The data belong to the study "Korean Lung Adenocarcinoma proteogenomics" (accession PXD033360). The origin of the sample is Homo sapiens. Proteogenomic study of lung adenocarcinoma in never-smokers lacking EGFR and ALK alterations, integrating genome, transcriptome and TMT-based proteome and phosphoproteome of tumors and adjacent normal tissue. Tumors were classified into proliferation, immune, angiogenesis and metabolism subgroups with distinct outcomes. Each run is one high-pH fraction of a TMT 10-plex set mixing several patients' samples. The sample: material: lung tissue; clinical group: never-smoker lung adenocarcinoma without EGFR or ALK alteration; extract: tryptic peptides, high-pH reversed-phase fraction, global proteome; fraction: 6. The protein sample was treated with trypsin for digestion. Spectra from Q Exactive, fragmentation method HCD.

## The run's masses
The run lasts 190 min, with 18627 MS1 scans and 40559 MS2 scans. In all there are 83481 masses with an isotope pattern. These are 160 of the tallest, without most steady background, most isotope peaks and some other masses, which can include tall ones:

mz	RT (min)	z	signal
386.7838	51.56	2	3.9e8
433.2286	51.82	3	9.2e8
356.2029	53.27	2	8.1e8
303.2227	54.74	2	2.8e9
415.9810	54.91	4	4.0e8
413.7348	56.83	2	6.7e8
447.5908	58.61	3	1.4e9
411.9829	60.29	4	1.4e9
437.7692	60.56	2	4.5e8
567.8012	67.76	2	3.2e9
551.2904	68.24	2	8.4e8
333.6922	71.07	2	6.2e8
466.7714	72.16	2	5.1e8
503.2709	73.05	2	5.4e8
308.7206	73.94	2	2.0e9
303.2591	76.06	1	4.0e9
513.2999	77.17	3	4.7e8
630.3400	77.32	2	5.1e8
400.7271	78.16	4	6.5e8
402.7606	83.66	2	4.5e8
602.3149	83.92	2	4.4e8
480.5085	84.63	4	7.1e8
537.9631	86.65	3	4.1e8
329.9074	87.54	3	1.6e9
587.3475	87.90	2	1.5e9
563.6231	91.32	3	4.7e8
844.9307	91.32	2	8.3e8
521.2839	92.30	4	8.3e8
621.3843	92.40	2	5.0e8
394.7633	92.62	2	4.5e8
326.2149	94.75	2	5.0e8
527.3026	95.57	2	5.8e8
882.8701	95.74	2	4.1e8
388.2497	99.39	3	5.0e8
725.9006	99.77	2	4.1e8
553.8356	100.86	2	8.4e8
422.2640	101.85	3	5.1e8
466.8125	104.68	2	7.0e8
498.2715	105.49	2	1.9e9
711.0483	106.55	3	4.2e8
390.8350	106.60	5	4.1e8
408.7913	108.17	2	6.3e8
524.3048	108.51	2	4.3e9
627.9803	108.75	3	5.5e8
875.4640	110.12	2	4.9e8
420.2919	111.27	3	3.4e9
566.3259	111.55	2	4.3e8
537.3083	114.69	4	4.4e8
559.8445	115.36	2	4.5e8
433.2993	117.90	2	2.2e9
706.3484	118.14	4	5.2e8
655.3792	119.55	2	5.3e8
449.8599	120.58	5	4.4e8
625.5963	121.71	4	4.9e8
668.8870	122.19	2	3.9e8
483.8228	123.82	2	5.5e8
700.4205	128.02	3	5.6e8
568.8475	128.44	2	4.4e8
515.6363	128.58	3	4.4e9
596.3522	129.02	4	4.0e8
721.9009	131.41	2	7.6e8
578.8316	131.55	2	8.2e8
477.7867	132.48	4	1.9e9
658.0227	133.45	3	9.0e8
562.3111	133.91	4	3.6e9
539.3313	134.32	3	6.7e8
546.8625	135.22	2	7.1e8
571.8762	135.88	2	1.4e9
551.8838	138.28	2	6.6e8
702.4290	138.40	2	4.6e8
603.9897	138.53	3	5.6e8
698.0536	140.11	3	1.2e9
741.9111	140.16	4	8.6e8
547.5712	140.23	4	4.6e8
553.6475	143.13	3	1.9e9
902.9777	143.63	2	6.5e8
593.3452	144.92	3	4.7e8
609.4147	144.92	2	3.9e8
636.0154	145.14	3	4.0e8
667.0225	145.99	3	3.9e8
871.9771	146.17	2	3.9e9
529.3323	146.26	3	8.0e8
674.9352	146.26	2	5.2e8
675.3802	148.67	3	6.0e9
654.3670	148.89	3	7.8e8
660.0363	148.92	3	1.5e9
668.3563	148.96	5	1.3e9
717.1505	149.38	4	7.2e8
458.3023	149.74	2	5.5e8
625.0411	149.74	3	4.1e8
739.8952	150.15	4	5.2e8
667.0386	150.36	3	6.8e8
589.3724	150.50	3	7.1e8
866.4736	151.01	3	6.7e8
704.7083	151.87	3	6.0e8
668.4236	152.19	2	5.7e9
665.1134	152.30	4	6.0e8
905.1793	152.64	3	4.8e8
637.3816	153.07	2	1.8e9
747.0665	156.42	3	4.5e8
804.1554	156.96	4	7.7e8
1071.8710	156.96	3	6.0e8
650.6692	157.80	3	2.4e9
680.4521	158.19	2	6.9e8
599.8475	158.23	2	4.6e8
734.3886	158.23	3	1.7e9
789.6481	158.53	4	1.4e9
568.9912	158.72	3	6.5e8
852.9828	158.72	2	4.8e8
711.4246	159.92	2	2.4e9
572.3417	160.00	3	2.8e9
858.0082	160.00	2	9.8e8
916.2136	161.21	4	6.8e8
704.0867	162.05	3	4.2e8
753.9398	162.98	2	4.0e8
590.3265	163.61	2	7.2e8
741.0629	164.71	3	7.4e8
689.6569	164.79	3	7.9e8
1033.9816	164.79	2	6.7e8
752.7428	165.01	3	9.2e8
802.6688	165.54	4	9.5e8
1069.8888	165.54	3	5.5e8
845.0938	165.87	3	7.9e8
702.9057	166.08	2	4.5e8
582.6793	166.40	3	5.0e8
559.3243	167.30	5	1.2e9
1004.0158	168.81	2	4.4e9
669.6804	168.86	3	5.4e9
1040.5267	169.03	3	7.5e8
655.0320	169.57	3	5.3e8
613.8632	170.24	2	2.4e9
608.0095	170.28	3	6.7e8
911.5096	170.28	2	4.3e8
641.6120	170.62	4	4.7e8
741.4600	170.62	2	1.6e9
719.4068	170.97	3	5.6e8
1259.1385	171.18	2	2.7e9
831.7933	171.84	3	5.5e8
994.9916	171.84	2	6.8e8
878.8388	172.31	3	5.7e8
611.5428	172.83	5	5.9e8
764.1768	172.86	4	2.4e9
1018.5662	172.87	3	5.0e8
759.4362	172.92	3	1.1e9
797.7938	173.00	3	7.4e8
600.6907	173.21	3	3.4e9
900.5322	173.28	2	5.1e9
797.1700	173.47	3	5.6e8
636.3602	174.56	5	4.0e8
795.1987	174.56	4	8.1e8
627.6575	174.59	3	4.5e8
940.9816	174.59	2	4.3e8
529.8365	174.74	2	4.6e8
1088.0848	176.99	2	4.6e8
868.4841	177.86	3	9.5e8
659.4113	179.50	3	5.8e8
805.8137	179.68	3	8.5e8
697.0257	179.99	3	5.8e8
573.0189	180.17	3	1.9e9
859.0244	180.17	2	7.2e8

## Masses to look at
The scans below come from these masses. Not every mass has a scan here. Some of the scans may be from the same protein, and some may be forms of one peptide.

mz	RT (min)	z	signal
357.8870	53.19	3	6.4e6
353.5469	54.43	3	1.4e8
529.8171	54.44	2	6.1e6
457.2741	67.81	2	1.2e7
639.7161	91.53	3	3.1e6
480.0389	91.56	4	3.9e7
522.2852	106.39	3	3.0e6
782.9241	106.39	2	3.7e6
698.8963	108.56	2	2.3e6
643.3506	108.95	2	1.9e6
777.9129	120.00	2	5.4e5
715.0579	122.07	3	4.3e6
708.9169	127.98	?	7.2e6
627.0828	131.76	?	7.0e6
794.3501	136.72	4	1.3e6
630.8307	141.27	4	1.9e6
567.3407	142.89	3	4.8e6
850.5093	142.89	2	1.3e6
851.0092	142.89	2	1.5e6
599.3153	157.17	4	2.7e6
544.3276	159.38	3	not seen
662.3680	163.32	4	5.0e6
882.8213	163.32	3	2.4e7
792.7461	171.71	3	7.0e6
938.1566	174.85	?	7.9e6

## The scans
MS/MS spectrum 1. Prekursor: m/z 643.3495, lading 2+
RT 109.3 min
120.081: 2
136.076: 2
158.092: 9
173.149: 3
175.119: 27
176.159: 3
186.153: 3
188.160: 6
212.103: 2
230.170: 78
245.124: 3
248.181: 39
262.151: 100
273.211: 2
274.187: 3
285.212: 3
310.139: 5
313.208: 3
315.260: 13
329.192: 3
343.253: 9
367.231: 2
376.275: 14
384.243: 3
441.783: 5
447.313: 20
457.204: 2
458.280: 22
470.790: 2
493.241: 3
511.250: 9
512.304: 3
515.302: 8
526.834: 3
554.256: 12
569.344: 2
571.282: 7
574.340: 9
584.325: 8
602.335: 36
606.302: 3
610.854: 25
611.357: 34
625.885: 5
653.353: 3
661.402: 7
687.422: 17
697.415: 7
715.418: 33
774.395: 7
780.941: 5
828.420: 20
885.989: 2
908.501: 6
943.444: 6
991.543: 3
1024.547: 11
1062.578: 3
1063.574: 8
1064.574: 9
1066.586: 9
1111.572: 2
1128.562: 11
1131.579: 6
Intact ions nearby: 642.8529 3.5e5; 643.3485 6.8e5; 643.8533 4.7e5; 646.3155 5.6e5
Peptide matches:
- (+229.16)-LDGSLPPDSR | 0.99
From: Basement membrane-specific heparan sulfate proteoglycan core protein (HSPG2, P98160)
Fragment matches:
ion	m/z
y1-NH3	158.092
y1	175.119
intact tag	230.170
y2-NH3	245.124
y2	262.151
PPD internal	310.139
a1	315.260
b1	343.253
y4-NH3	457.204
b2	458.280
b3	515.302
y5-NH3	554.256
y5	571.282
a4	574.340
b4-H2O	584.325
b4	602.335
a5	687.422
b5	715.418
y8	828.420
y9	943.444
b8	1024.547
b9	1111.572

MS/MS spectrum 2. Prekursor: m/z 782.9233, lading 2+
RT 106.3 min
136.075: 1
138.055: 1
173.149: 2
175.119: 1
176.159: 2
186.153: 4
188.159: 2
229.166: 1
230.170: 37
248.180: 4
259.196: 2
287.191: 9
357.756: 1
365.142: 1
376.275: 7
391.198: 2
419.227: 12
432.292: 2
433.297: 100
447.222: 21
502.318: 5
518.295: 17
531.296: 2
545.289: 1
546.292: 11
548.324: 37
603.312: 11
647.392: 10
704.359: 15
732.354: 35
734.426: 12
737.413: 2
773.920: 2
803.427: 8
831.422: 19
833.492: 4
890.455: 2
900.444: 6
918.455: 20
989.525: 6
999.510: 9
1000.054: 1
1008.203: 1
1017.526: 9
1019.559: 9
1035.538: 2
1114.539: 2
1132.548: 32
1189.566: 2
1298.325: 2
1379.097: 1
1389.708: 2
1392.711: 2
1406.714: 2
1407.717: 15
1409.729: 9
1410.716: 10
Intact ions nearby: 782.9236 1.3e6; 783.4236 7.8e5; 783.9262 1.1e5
Peptide matches:
- (+229.16)-GC(+57.02)VGEVSVN(+0.98)GK(+229.16) | 0.99
From: Basement membrane-specific heparan sulfate proteoglycan core protein (HSPG2, P98160)
Fragment matches:
ion	m/z
intact tag	230.170
a1	259.196
b1	287.191
y1	376.275
a2	419.227
y2	433.297
b2	447.222
a3	518.295
y3-NH3	531.296
b3	546.292
y3	548.324
b4	603.312
y4	647.392
a5	704.359
b5	732.354
y5	734.426
precursor-H2O^2+	773.920
a6	803.427
b6	831.422
y6	833.492
a7	890.455
b7-H2O	900.444
b7	918.455
a8	989.525
b8-H2O	999.510
b8	1017.526
y8	1019.559
b9-H2O	1114.539
b9	1132.548
b10	1189.566

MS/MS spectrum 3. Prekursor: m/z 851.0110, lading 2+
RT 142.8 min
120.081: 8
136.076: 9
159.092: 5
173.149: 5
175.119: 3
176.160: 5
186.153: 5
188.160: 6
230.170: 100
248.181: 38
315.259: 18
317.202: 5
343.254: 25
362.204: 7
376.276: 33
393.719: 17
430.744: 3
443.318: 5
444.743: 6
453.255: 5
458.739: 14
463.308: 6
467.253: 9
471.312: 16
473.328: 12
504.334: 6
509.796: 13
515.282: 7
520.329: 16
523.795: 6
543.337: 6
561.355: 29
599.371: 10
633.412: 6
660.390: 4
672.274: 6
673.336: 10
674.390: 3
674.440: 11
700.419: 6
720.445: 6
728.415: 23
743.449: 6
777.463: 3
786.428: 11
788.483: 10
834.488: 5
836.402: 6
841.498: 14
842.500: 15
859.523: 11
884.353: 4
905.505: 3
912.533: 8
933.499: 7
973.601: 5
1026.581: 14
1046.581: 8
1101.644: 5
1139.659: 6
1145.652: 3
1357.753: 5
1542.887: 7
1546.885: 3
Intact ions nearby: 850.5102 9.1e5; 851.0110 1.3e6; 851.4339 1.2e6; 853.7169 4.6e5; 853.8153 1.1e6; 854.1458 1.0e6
Peptide matches:
- (+229.16)-LQQELANIGQK(+229.16) selected as M+1 | 0.99
From: A-kinase anchor protein 9 (AKAP9, Q99996)
Fragment matches:
ion	m/z
intact tag	230.170
a1	315.259
b1	343.254
y1	376.276
a2	443.318
b2	471.312
y2	504.334
y3	561.355
b3	599.371
y4	674.440
a4	700.419
b4	728.415
y5	788.483
b5	841.498
y6-NH3	842.500
y6	859.523
b6	912.533
b7	1026.581
y8	1101.644
b8	1139.659
y10	1357.753

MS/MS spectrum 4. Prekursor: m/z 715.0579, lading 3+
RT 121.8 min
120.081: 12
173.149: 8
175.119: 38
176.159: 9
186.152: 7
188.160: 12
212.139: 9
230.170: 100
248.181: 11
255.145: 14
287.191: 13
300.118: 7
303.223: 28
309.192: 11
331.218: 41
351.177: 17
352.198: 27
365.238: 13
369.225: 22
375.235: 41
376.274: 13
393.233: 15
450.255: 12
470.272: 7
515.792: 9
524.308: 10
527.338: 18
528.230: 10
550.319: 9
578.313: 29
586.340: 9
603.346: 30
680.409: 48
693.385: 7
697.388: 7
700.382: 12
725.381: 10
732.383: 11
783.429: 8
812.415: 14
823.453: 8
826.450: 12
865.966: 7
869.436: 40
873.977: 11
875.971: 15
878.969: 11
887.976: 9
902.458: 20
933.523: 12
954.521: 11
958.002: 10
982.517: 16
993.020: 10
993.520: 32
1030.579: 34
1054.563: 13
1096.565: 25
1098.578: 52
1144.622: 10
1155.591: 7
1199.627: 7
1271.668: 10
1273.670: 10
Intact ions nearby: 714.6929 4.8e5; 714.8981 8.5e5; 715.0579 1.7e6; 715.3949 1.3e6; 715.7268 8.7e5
Peptide matches:
- (+229.16)-YGQFSGLNPGGRPITPPR | 0.99
From: Serine/threonine-protein phosphatase PP1-alpha catalytic subunit (PPP1CA, P62136)
Fragment matches:
ion	m/z
immonium F	120.081
y1	175.119
intact tag	230.170
y2-NH3	255.145
y3-NH3	352.198
a1	365.238
y3	369.225
b1	393.233
b2	450.255
y4	470.272
y10-NH3^2+	515.792
y10^2+	524.308
a3	550.319
b3	578.313
y6	680.409
a4	697.388
b4	725.381
b12^2+	732.383
y15^2+	783.429
b5	812.415
b6	869.436
y17^2+	875.971
b15-H2O^2+	878.969
b15^2+	887.976
y9-NH3	933.523
a7	954.521
b7	982.517
y10-NH3	1030.579
b8	1096.565
y11-NH3	1144.622
Further peaks fit a co-eluting peptide: (+229.16)-TPVPSDIDISR (2+, m/z 714.90): y3 375.235, b3 527.338, y5 603.346, b6 826.450, y8 902.458, b8 1054.563, y10 1098.578

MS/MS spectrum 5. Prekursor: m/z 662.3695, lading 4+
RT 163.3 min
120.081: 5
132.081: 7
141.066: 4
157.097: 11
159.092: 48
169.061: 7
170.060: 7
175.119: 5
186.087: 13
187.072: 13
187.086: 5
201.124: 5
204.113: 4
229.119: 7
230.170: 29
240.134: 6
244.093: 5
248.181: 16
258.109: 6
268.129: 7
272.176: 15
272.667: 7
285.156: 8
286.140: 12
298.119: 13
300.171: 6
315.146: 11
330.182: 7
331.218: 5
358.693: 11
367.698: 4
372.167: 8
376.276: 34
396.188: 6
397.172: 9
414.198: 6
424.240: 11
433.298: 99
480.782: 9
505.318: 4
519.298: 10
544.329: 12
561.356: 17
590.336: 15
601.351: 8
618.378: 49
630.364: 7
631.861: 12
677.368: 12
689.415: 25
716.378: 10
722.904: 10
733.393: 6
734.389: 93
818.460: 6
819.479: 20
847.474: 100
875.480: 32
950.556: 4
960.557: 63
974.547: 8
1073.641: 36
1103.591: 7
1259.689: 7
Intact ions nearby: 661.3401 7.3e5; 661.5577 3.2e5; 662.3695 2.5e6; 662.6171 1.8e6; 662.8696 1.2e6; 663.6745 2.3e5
Peptide matches:
- (+229.16)-TSTASGLLLWQGVEVGEAGQGK(+229.16) | 0.99
From: Basement membrane-specific heparan sulfate proteoglycan core protein (HSPG2, P98160)
Fragment matches:
ion	m/z
GV internal	157.097
immonium W	159.092
GE-H2O internal	169.061
QG internal	186.087
GE internal	187.072
VE-CO internal	201.124
VE internal	229.119
intact tag	230.170
GEA internal	258.109
GVE-H2O internal	268.129
LW-CO internal	272.176
y3-NH3^2+	272.667
QGV internal	285.156
GVE internal	286.140
LW internal	300.171
WQ internal	315.146
b1	331.218
WQG internal	372.167
y1	376.276
QGVE internal	414.198
y2	433.298
b3	519.298
y3-NH3	544.329
y3	561.356
b4	590.336
y4-NH3	601.351
y4	618.378
b5	677.368
y5	689.415
b6-H2O	716.378
b6	734.389
y6	818.460
a7	819.479
b7	847.474
y7	875.480
b8	960.557
y8	974.547
b9	1073.641
y9	1103.591
y11	1259.689

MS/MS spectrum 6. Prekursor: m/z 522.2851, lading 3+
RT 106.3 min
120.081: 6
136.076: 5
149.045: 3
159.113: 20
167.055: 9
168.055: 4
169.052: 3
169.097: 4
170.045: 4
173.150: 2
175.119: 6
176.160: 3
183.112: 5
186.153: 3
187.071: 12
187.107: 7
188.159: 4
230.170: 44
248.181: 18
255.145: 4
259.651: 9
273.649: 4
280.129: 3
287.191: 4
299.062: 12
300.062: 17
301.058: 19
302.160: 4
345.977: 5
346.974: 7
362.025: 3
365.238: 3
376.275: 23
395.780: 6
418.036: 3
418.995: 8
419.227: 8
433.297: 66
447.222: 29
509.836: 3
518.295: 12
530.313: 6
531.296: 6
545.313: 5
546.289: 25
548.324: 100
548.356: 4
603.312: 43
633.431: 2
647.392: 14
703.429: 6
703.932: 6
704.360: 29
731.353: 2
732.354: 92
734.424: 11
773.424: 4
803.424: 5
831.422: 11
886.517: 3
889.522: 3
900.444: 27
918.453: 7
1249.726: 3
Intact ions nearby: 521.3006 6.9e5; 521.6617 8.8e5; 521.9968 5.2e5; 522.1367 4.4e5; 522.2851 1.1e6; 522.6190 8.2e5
Same neutral mass as scan 2, in a different charge state and at about the same time. The peaks in common include scan 2's b5, b6, b7, y1, y2, y3, y4 and y5.
Peptide matches:
- (+229.16)-GC(+57.02)VGEVSVN(+0.98)GK(+229.16) | 0.99
From: Basement membrane-specific heparan sulfate proteoglycan core protein (HSPG2, P98160)
Fragment matches:
ion	m/z
VS-CO internal	159.113
VS-H2O internal	169.097
GE internal	187.071
VS internal	187.107
intact tag	230.170
b1	287.191
y1	376.275
a2	419.227
y2	433.297
b2	447.222
a3	518.295
y3-H2O	530.313
y3-NH3	531.296
b3	546.289
y3	548.324
b4	603.312
y4	647.392
a5	704.360
b5	732.354
y5	734.424
a6	803.424
b6	831.422
b7-H2O	900.444
b7	918.453

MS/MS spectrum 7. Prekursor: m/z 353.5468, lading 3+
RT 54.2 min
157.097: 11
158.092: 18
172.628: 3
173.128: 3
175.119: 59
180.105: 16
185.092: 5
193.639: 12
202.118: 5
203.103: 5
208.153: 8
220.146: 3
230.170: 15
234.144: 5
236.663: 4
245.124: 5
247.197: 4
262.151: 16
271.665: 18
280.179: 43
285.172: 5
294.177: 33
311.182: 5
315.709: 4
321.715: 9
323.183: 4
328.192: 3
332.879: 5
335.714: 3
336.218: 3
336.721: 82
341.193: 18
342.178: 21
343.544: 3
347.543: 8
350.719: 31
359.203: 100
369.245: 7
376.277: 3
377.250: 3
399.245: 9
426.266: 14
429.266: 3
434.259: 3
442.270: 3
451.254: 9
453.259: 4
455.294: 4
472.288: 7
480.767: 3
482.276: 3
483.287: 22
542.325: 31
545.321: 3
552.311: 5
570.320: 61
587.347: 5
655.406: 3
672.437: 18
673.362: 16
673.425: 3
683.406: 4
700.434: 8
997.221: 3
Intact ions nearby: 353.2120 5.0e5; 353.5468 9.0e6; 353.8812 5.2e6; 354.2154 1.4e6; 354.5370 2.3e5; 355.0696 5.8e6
Peptide matches:
- (+229.16)-RGGSLPSR | 0.99
From: Basement membrane-specific heparan sulfate proteoglycan core protein (HSPG2, P98160)
Fragment matches:
ion	m/z
PS-CO internal	157.097
y1-NH3	158.092
y1	175.119
y3^2+	180.105
PS internal	185.092
b1^2+	193.639
intact tag	230.170
y2-NH3	245.124
y2	262.151
b4-H2O^2+	285.172
b4^2+	294.177
y3-H2O	341.193
y3-NH3	342.178
precursor-H2O^3+	347.543
b5^2+	350.719
y3	359.203
b6^2+	399.245
b2-NH3	426.266
y4	472.288
b3-NH3	483.287
b4-NH3	570.320
b4	587.347
a5	672.437
y7	673.362
b5-NH3	683.406
b5	700.434

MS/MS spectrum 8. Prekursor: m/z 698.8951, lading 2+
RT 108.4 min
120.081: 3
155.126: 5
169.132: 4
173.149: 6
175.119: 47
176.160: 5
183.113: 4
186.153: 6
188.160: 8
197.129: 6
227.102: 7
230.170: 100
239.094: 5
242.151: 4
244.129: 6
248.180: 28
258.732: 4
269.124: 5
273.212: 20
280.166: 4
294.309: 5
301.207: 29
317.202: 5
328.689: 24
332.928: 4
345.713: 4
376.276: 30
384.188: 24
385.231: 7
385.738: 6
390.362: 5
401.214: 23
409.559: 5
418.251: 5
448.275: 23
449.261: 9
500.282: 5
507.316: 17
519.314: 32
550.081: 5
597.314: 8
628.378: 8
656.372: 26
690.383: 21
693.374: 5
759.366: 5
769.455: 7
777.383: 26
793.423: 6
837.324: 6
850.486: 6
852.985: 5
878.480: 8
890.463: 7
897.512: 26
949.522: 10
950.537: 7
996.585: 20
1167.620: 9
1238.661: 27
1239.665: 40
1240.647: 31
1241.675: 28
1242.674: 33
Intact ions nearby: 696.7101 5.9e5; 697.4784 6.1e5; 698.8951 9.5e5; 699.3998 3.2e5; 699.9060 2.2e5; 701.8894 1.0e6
Peptide matches:
- (+229.16)-AFAHLQVPER | 0.99
From: Basement membrane-specific heparan sulfate proteoglycan core protein (HSPG2, P98160)
Fragment matches:
ion	m/z
immonium F	120.081
y1	175.119
intact tag	230.170
a1	273.212
b1	301.207
y3-NH3	384.188
b5^2+	385.231
y3	401.214
b2	448.275
b6^2+	449.261
y4	500.282
b3	519.314
a4	628.378
b4	656.372
precursor-NH3^2+	690.383
b5	769.455
y7	878.480
b6	897.512
y8	949.522
b7	996.585

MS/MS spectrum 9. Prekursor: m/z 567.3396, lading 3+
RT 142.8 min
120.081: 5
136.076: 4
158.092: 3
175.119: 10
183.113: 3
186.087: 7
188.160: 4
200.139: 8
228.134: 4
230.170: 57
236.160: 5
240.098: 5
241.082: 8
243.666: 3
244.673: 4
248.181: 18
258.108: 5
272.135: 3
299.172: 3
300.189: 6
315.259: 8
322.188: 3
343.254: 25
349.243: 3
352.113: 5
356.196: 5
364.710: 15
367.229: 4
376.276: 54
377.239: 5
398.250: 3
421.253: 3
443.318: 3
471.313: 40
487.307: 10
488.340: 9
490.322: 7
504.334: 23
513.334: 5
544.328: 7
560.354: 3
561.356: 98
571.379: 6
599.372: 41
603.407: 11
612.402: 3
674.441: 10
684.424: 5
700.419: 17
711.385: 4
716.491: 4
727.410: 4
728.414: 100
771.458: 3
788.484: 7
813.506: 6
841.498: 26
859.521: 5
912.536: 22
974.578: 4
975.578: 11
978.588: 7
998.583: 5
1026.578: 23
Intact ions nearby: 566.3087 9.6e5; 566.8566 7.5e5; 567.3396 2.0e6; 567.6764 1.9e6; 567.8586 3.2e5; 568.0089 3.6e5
Peptide matches:
- (+229.16)-LQQELANIGQK(+229.16) | 0.99
From: A-kinase anchor protein 9 (AKAP9, Q99996)
Fragment matches:
ion	m/z
AN-CO internal	158.092
AN internal	186.087
NI-CO internal	200.139
NI internal	228.134
intact tag	230.170
QE-H2O internal	240.098
QE internal	258.108
LAN internal	299.172
a1	315.259
b1	343.254
y1	376.276
a2	443.318
b2	471.313
y2-NH3	487.307
y2	504.334
y3-NH3	544.328
y3	561.356
a3	571.379
b3	599.372
y4	674.441
a4	700.419
b4-NH3	711.385
b4	728.414
y5-NH3	771.458
y5	788.484
a5	813.506
b5	841.498
y6	859.521
b6	912.536
a7	998.583
b7	1026.578

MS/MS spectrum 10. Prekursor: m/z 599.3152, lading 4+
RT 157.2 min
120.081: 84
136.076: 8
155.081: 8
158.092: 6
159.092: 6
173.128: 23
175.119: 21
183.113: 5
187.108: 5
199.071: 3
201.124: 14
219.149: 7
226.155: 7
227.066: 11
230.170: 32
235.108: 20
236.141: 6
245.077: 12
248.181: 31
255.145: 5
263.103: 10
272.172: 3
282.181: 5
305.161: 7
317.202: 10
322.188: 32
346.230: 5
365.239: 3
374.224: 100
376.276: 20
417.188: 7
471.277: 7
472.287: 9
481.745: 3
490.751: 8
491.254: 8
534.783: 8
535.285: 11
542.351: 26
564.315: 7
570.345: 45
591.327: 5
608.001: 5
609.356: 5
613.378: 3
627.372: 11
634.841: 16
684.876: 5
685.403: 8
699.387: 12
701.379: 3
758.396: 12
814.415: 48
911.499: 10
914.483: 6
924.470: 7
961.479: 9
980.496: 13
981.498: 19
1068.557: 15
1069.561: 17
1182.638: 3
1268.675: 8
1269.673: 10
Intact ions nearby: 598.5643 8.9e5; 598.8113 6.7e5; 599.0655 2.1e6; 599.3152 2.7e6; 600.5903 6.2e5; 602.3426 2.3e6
Peptide matches:
- (+229.16)-SGPVEDFVSLAM(+15.99)VGGHLEFR selected as M+2 | 0.90
From: Basement membrane-specific heparan sulfate proteoglycan core protein (HSPG2, P98160)
Fragment matches:
ion	m/z
immonium F	120.081
GP internal	155.081
y1-NH3	158.092
SL-CO internal	173.128
y1	175.119
SL-H2O internal	183.113
VS internal	187.108
SL internal	201.124
ED-H2O internal	227.066
intact tag	230.170
DF-CO internal	235.108
ED internal	245.077
DF internal	263.103
y2-NH3	305.161
b1	317.202
y2	322.188
a2	346.230
b2	374.224
b3	471.277
a4	542.351
y4	564.315
b4	570.345
b5	699.387
y5	701.379
y6	758.396
b6	814.415
y8	914.483
b7	961.479
y10-CH4SO	1068.557
y10-CH4SO M+1	1069.561
y12-CH4SO	1268.675
y12-CH4SO M+1	1269.673

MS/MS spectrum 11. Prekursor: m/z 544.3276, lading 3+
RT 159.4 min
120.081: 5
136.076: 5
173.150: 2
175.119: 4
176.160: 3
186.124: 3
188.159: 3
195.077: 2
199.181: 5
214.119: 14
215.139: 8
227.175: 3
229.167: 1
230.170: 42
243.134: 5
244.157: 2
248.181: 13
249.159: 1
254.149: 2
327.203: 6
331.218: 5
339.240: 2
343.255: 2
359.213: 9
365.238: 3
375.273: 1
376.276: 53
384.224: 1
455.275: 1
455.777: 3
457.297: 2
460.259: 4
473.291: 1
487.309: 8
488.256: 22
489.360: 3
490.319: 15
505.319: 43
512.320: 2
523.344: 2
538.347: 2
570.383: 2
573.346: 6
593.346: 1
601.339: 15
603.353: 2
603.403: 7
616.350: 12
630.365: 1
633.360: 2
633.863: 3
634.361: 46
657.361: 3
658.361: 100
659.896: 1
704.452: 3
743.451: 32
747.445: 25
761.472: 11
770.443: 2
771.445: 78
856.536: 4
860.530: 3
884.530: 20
Peptide matches:
- (+229.16)-EELGLILEEK(+229.16) | 0.99
From: A-kinase anchor protein 9 (AKAP9, Q99996)
Fragment matches:
ion	m/z
LI-CO internal	199.181
EL-CO internal	215.139
LI internal	227.175
intact tag	230.170
EL internal	243.134
y2-H2O^2+	244.157
a1	331.218
b1	359.213
y1	376.276
a2	460.259
y6^2+	487.309
b2	488.256
y2	505.319
a3	573.346
b3	601.339
y3-H2O	616.350
a4	630.365
y3	634.361
b4	658.361
a5	743.451
y4	747.445
b5	771.445
a6	856.536
y5	860.530
b6	884.530

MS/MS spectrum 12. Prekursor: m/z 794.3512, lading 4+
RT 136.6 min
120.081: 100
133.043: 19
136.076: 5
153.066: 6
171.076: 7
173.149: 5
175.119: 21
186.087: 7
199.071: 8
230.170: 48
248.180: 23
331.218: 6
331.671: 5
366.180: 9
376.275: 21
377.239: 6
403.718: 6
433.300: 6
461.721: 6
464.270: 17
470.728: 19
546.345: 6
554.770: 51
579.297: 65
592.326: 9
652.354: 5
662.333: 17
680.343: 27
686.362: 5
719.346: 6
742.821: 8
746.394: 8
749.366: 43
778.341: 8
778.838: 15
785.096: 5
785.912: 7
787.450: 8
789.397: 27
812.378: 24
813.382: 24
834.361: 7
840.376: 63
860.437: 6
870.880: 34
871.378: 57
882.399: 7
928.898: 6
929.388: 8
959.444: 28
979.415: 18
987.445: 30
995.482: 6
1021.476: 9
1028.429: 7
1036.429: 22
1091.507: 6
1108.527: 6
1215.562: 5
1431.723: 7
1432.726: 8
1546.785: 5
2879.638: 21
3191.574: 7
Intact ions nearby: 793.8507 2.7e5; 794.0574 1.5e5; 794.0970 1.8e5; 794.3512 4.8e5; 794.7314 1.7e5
Peptide matches:
- (+229.16)-FSDTC(+57.02)FLDTDGQATC(+57.02)DAC(+57.02)APGYTGRR selected as M+3 | 0.98
From: Basement membrane-specific heparan sulfate proteoglycan core protein (HSPG2, P98160)
Fragment matches:
ion	m/z
immonium F	120.081
immonium C(cam)	133.043
immonium Y	136.076
y1	175.119
GQ internal	186.087
intact tag	230.170
y2	331.218
b1	377.239
y7^2+	403.718
b2	464.270
y10^2+	554.770
b3	579.297
y5	652.354
b4-H2O	662.333
b4	680.343
y13^2+	742.821
y14^2+	778.341
y14^2+ M+1	778.838
y7-NH3	789.397
a5	812.378
a5 M+1	813.382
b5	840.376
y8-NH3	860.437
y16^2+	870.880
y16^2+ M+1	871.378
a6	959.444
b6	987.445
y19^2+	1036.429
y10-NH3	1091.507
y10	1108.527
b8	1215.562

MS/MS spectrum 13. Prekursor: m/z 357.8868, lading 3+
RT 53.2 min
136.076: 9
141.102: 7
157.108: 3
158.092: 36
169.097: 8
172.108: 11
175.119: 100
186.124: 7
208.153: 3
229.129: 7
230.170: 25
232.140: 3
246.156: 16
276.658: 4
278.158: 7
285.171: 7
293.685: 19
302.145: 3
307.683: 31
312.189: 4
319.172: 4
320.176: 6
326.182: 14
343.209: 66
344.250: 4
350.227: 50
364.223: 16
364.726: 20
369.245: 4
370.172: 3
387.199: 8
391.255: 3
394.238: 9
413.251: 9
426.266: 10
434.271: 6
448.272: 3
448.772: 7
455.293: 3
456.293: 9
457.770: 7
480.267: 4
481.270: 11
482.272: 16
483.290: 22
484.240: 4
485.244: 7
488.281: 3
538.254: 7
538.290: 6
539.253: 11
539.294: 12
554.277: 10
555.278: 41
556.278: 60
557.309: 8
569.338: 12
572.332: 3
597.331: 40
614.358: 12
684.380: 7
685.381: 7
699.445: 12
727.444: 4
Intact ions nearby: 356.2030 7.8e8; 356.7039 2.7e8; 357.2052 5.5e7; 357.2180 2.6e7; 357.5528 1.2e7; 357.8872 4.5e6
Peptide matches:
- (+229.16)-RGGNLPAR selected as M+2 | 0.98
From: Basement membrane-specific heparan sulfate proteoglycan core protein (HSPG2, P98160)
Fragment matches:
ion	m/z
PA-CO internal	141.102
y1-H2O	157.108
y1-NH3	158.092
PA internal	169.097
y3^2+	172.108
y1	175.119
y2-NH3	229.129
intact tag	230.170
y2	246.156
b4^2+	307.683
y3-NH3	326.182
y3	343.209
b5^2+	364.223
b5^2+ M+1	364.726
b2-NH3	426.266
b7^2+	448.272
b7^2+ M+1	448.772
y4	456.293
b3-NH3	483.290
b4-NH3	597.331
b4	614.358
y7	684.380
y7 M+1	685.381
a5	699.445
b5	727.444

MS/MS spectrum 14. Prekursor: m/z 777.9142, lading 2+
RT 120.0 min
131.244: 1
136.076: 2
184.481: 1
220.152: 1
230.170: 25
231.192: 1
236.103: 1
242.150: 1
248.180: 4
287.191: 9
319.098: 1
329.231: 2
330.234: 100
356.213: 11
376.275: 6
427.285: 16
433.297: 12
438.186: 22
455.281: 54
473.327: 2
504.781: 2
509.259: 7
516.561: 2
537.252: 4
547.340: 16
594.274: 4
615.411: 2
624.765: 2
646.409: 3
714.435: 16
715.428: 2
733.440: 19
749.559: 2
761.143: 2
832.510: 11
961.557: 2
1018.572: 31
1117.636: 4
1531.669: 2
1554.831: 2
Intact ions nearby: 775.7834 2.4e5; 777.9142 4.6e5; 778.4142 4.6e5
Against scan 2, the neutral mass is about 10.02 Da lighter. Shared peaks include scan 2's b1, y1 and y2.
Peptide matches:
- (+229.16)-GC(+47.98)VGEVSVNGK(+229.16) | 0.90
From: Basement membrane-specific heparan sulfate proteoglycan core protein (HSPG2, P98160)
Fragment matches:
ion	m/z
intact tag	230.170
b1	287.191
y1	376.275
y2	433.297
b2	438.186
a3	509.259
b3	537.252
y3	547.340
b4	594.274
y4	646.409
y5-H2O	715.428
y5	733.440
y6	832.510
y7	961.557
y8	1018.572
y9	1117.636

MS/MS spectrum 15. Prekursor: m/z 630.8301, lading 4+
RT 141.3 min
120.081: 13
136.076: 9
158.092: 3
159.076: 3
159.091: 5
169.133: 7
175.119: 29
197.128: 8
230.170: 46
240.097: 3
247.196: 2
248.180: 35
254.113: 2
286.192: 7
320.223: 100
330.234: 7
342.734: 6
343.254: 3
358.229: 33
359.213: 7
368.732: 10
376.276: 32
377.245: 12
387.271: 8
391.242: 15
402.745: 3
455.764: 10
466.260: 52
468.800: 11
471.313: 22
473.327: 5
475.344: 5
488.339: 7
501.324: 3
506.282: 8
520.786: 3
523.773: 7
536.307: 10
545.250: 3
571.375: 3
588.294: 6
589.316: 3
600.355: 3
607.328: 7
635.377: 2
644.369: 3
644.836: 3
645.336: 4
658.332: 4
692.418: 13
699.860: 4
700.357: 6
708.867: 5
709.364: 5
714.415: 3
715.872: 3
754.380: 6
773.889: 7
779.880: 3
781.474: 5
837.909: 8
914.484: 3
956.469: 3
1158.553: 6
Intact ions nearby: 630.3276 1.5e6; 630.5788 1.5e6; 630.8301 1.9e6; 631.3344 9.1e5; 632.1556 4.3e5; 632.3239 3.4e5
Peptide matches:
- (+229.16)-QLM(+15.99)LNEEQLEDMRQELVR selected as M+1 | 0.85
- none of these | 0.15
From: A-kinase anchor protein 9 (AKAP9, Q99996)
Fragment matches:
ion	m/z
y1-NH3	158.092
y1	175.119
intact tag	230.170
a1	330.234
b1	358.229
y3	387.271
y7^2+	466.260
b2	471.313
y8^2+	523.773
MRQE internal	545.250
y9^2+	588.294
y5	644.369
y10^2+	644.836
y10^2+ M+1	645.336
y11-H2O^2+	699.860
y11-NH3^2+	700.357
y11^2+	708.867
y11^2+ M+1	709.364
b5-CH4SO	781.474
y13^2+	837.909
y7-NH3	914.484
y9-NH3	1158.553

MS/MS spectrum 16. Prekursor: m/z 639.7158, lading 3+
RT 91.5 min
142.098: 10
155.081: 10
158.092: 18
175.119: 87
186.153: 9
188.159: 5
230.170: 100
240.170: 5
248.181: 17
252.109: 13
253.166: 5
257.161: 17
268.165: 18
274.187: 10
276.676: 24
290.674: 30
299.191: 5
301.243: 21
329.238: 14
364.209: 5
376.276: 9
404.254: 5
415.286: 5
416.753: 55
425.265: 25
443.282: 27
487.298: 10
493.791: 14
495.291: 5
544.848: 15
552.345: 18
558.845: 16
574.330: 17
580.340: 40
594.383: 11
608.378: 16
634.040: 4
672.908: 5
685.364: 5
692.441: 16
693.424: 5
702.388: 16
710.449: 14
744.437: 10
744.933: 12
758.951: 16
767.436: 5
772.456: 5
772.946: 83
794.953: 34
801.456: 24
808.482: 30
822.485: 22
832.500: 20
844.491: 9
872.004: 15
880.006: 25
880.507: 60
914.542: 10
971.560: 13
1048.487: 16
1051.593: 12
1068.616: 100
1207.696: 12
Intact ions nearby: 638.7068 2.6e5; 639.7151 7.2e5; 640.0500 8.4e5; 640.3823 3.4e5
Peptide matches:
- (+229.16)-VGGHLRPGIVQSGGVVR | 0.99
From: Basement membrane-specific heparan sulfate proteoglycan core protein (HSPG2, P98160)
Fragment matches:
ion	m/z
PG internal	155.081
y1-NH3	158.092
y1	175.119
intact tag	230.170
GGH internal	252.109
y2-NH3	257.161
PGI internal	268.165
y2	274.187
b4^2+	290.674
a1	301.243
b1	329.238
a3	415.286
b6-NH3^2+	416.753
b6^2+	425.265
b3	443.282
y5	487.298
b8-NH3^2+	493.791
PGIVQ internal	495.291
a4	552.345
b9^2+	558.845
y6	574.330
b4	580.340
b10^2+	608.378
precursor-NH3^3+	634.040
y7-NH3	685.364
b5	693.424
y7	702.388
b13^2+	744.437
b13^2+ M+1	744.933
b14^2+	772.946
y16^2+	794.953
y8	801.456
b15^2+	822.485
b6-NH3	832.500
y9	914.542
y10	971.560
y11-NH3	1051.593
y11	1068.616
y12-NH3	1207.696

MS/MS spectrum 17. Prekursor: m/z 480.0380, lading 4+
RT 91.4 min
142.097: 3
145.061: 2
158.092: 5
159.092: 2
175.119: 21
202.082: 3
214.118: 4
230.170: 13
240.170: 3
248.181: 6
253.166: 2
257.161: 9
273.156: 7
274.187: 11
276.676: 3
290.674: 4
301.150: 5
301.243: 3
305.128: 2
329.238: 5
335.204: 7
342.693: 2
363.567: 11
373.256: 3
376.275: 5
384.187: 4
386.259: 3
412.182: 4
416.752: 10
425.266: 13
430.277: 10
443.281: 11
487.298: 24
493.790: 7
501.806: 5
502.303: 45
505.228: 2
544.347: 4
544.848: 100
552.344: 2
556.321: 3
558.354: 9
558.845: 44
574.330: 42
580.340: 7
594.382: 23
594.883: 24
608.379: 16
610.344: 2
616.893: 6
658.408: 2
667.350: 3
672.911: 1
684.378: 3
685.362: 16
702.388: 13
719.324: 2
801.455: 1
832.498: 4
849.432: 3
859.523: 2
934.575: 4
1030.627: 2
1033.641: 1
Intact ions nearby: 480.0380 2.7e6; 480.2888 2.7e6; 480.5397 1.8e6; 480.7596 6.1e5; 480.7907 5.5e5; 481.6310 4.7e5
The same neutral mass as scan 16, at another charge and at about the same time. Shared peaks include that scan's b9^2+, b10^2+, y1, y2, y5, y6, y7 and y8.
Peptide matches:
- (+229.16)-VGGHLRPGIVQSGGVVR | 0.99
From: Basement membrane-specific heparan sulfate proteoglycan core protein (HSPG2, P98160)
Fragment matches:
ion	m/z
SG internal	145.061
y1-NH3	158.092
y1	175.119
SGG internal	202.082
GGV internal	214.118
intact tag	230.170
y2-NH3	257.161
y2	274.187
b4^2+	290.674
SGGV internal	301.150
a1	301.243
b1	329.238
b8^3+	335.204
y7-H2O^2+	342.693
y3	373.256
b2	386.259
b6-NH3^2+	416.752
b6^2+	425.266
y4	430.277
b3	443.281
y5	487.298
b8-NH3^2+	493.790
b8^2+	502.303
a4	552.344
y6-H2O	556.321
b9^2+	558.845
y6	574.330
b4	580.340
b10^2+	608.379
y7-H2O	684.378
y7-NH3	685.362
y7	702.388
y8	801.455
b6-NH3	832.498

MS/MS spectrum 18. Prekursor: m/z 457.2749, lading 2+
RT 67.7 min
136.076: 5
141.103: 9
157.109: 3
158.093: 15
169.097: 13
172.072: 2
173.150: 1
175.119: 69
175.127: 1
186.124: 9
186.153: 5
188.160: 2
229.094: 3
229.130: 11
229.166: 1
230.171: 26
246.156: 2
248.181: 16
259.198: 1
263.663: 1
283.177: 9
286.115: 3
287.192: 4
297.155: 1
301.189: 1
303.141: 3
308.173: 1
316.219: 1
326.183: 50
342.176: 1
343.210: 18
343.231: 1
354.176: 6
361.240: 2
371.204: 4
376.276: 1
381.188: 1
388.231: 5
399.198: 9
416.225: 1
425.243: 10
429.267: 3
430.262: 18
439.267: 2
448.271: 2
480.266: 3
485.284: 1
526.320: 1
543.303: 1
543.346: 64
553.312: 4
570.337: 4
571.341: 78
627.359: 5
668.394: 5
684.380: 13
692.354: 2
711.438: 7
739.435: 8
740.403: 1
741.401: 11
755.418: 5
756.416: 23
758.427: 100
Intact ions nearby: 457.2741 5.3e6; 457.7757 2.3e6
Peptide matches:
- (+229.16)-GGNLPAR | 0.90
From: Basement membrane-specific heparan sulfate proteoglycan core protein (HSPG2, P98160)
Fragment matches:
ion	m/z
PA-CO internal	141.103
y1-H2O	157.109
y1-NH3	158.093
PA internal	169.097
GN internal	172.072
y1	175.119
y2-NH3	229.130
intact tag	230.171
y2	246.156
a1	259.198
b1	287.192
a2	316.219
y3-NH3	326.183
y3	343.210
a3	430.262
y4-NH3	439.267
precursor-H2O^2+	448.271
a4	543.346
y5-NH3	553.312
y5	570.337
b4	571.341
y6	627.359
b5	668.394
a6	711.438
b6	739.435

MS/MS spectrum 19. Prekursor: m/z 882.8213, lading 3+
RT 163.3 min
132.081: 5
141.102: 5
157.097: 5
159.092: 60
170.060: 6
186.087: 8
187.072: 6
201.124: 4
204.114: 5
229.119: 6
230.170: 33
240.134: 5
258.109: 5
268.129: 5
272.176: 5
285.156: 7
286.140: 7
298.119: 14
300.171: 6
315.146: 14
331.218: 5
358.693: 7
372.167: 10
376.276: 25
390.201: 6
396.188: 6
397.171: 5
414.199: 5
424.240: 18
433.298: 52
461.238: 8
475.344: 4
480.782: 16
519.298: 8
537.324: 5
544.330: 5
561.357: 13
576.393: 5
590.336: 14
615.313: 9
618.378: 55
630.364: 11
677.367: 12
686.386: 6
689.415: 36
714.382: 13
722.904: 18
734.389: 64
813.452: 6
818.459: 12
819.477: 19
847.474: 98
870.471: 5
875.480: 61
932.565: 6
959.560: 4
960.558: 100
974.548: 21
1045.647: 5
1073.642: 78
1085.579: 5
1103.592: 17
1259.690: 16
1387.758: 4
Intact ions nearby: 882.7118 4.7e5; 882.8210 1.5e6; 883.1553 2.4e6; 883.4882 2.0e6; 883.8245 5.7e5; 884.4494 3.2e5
Same neutral mass as scan 5, at another charge and at about the same time. Recurring here: scan 5's y3, y4, y5, y6, y7, y8, y9 and y11.
Peptide matches:
- (+229.16)-TSTASGLLLWQGVEVGEAGQGK(+229.16) | 0.99
From: Basement membrane-specific heparan sulfate proteoglycan core protein (HSPG2, P98160)
Fragment matches:
ion	m/z
GV internal	157.097
immonium W	159.092
QG internal	186.087
GE internal	187.072
VE-CO internal	201.124
VE internal	229.119
intact tag	230.170
GEA internal	258.109
GVE-H2O internal	268.129
LW-CO internal	272.176
QGV internal	285.156
GVE internal	286.140
LW internal	300.171
WQ internal	315.146
b1	331.218
WQG internal	372.167
y1	376.276
QGVE internal	414.199
y2	433.298
b3	519.298
y3-NH3	544.330
y3	561.357
b4	590.336
y4	618.378
b5	677.367
y5	689.415
b6	734.389
y6	818.459
a7	819.477
b7	847.474
y7	875.480
a8	932.565
b8	960.558
y8	974.548
a9	1045.647
b9	1073.642
y9-H2O	1085.579
y9	1103.592
y11	1259.690

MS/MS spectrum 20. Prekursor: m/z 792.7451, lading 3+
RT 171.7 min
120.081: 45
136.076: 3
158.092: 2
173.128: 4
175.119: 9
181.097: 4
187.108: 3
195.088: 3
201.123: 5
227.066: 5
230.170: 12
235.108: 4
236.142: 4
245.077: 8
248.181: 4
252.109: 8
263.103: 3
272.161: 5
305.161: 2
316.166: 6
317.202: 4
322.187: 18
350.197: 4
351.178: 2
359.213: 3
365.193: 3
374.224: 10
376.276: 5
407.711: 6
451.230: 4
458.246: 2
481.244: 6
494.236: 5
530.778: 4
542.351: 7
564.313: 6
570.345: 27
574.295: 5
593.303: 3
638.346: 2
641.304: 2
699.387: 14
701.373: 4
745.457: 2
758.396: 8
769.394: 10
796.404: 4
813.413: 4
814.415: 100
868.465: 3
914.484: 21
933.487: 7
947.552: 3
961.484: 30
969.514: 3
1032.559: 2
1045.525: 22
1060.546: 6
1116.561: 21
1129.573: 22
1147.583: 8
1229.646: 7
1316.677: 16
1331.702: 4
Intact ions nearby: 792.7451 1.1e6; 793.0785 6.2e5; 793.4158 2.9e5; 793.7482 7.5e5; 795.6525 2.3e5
Peptide matches:
- (+229.16)-SGPVEDFVSLAMVGGHLEFR | 0.99
From: Basement membrane-specific heparan sulfate proteoglycan core protein (HSPG2, P98160)
Fragment matches:
ion	m/z
immonium F	120.081
y1-NH3	158.092
SL-CO internal	173.128
y1	175.119
VS internal	187.108
GH internal	195.088
SL internal	201.123
ED-H2O internal	227.066
intact tag	230.170
DF-CO internal	235.108
ED internal	245.077
GGH internal	252.109
DF internal	263.103
SLA internal	272.161
y2-NH3	305.161
b1	317.202
y2	322.187
VGGH internal	351.178
GGHL internal	365.193
b2	374.224
y3	451.230
a4	542.351
y4	564.313
b4	570.345
b5	699.387
y5	701.373
y6	758.396
b6-H2O	796.404
b6	814.415
y8	914.484
a7	933.487
b7	961.484
a8	1032.559
y9	1045.525
b8	1060.546
y10	1116.561
b9-H2O	1129.573
b9	1147.583
y11	1229.646
y12	1316.677
b11	1331.702

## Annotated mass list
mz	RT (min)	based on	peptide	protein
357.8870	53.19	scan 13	(+229.16)-RGGNLPAR selected as M+2	HSPG2
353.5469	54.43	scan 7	(+229.16)-RGGSLPSR	HSPG2
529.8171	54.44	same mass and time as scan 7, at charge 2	(+229.16)-RGGSLPSR	HSPG2
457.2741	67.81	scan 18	(+229.16)-GGNLPAR	HSPG2
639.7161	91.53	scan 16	(+229.16)-VGGHLRPGIVQSGGVVR	HSPG2
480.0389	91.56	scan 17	(+229.16)-VGGHLRPGIVQSGGVVR	HSPG2
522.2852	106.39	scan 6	(+229.16)-GC(+57.02)VGEVSVN(+0.98)GK(+229.16)	HSPG2
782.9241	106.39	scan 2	(+229.16)-GC(+57.02)VGEVSVN(+0.98)GK(+229.16)	HSPG2
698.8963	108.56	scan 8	(+229.16)-AFAHLQVPER	HSPG2
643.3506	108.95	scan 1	(+229.16)-LDGSLPPDSR	HSPG2
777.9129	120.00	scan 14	(+229.16)-GC(+47.98)VGEVSVNGK(+229.16)	HSPG2
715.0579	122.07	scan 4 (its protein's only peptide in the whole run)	(+229.16)-YGQFSGLNPGGRPITPPR	PPP1CA (rests on one peptide)
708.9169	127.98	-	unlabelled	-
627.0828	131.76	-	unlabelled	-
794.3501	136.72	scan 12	(+229.16)-FSDTC(+57.02)FLDTDGQATC(+57.02)DAC(+57.02)APGYTGRR selected as M+3	HSPG2
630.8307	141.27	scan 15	(+229.16)-QLM(+15.99)LNEEQLEDMRQELVR selected as M+1	AKAP9
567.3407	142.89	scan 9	(+229.16)-LQQELANIGQK(+229.16)	AKAP9
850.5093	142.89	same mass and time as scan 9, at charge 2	(+229.16)-LQQELANIGQK(+229.16)	AKAP9
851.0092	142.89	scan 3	(+229.16)-LQQELANIGQK(+229.16) selected as M+1	AKAP9
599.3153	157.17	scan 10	(+229.16)-SGPVEDFVSLAM(+15.99)VGGHLEFR selected as M+2	HSPG2
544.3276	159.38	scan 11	(+229.16)-EELGLILEEK(+229.16)	AKAP9
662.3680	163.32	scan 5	(+229.16)-TSTASGLLLWQGVEVGEAGQGK(+229.16)	HSPG2
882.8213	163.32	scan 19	(+229.16)-TSTASGLLLWQGVEVGEAGQGK(+229.16)	HSPG2
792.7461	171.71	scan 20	(+229.16)-SGPVEDFVSLAMVGGHLEFR	HSPG2
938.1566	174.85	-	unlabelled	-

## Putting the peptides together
- Scans 1, 2, 5, 6, 7, 8, 10, 12, 13, 14, 16, 17, 18, 19 and 20: 10 peptides of Basement membrane-specific heparan sulfate proteoglycan core protein (HSPG2, P98160). These scans cover residues 825-850, 2570-2577, 2863-2870, 3525-3541, 3611-3620, 3652-3661, 3973-3992, 4075-4085 and 4236-4257 of its 4391 residues.
- Scans 3, 9, 11 and 15: 3 peptides of A-kinase anchor protein 9 (AKAP9, Q99996). These scans cover residues 514-523, 1579-1596 and 2359-2369 of its 3907 residues.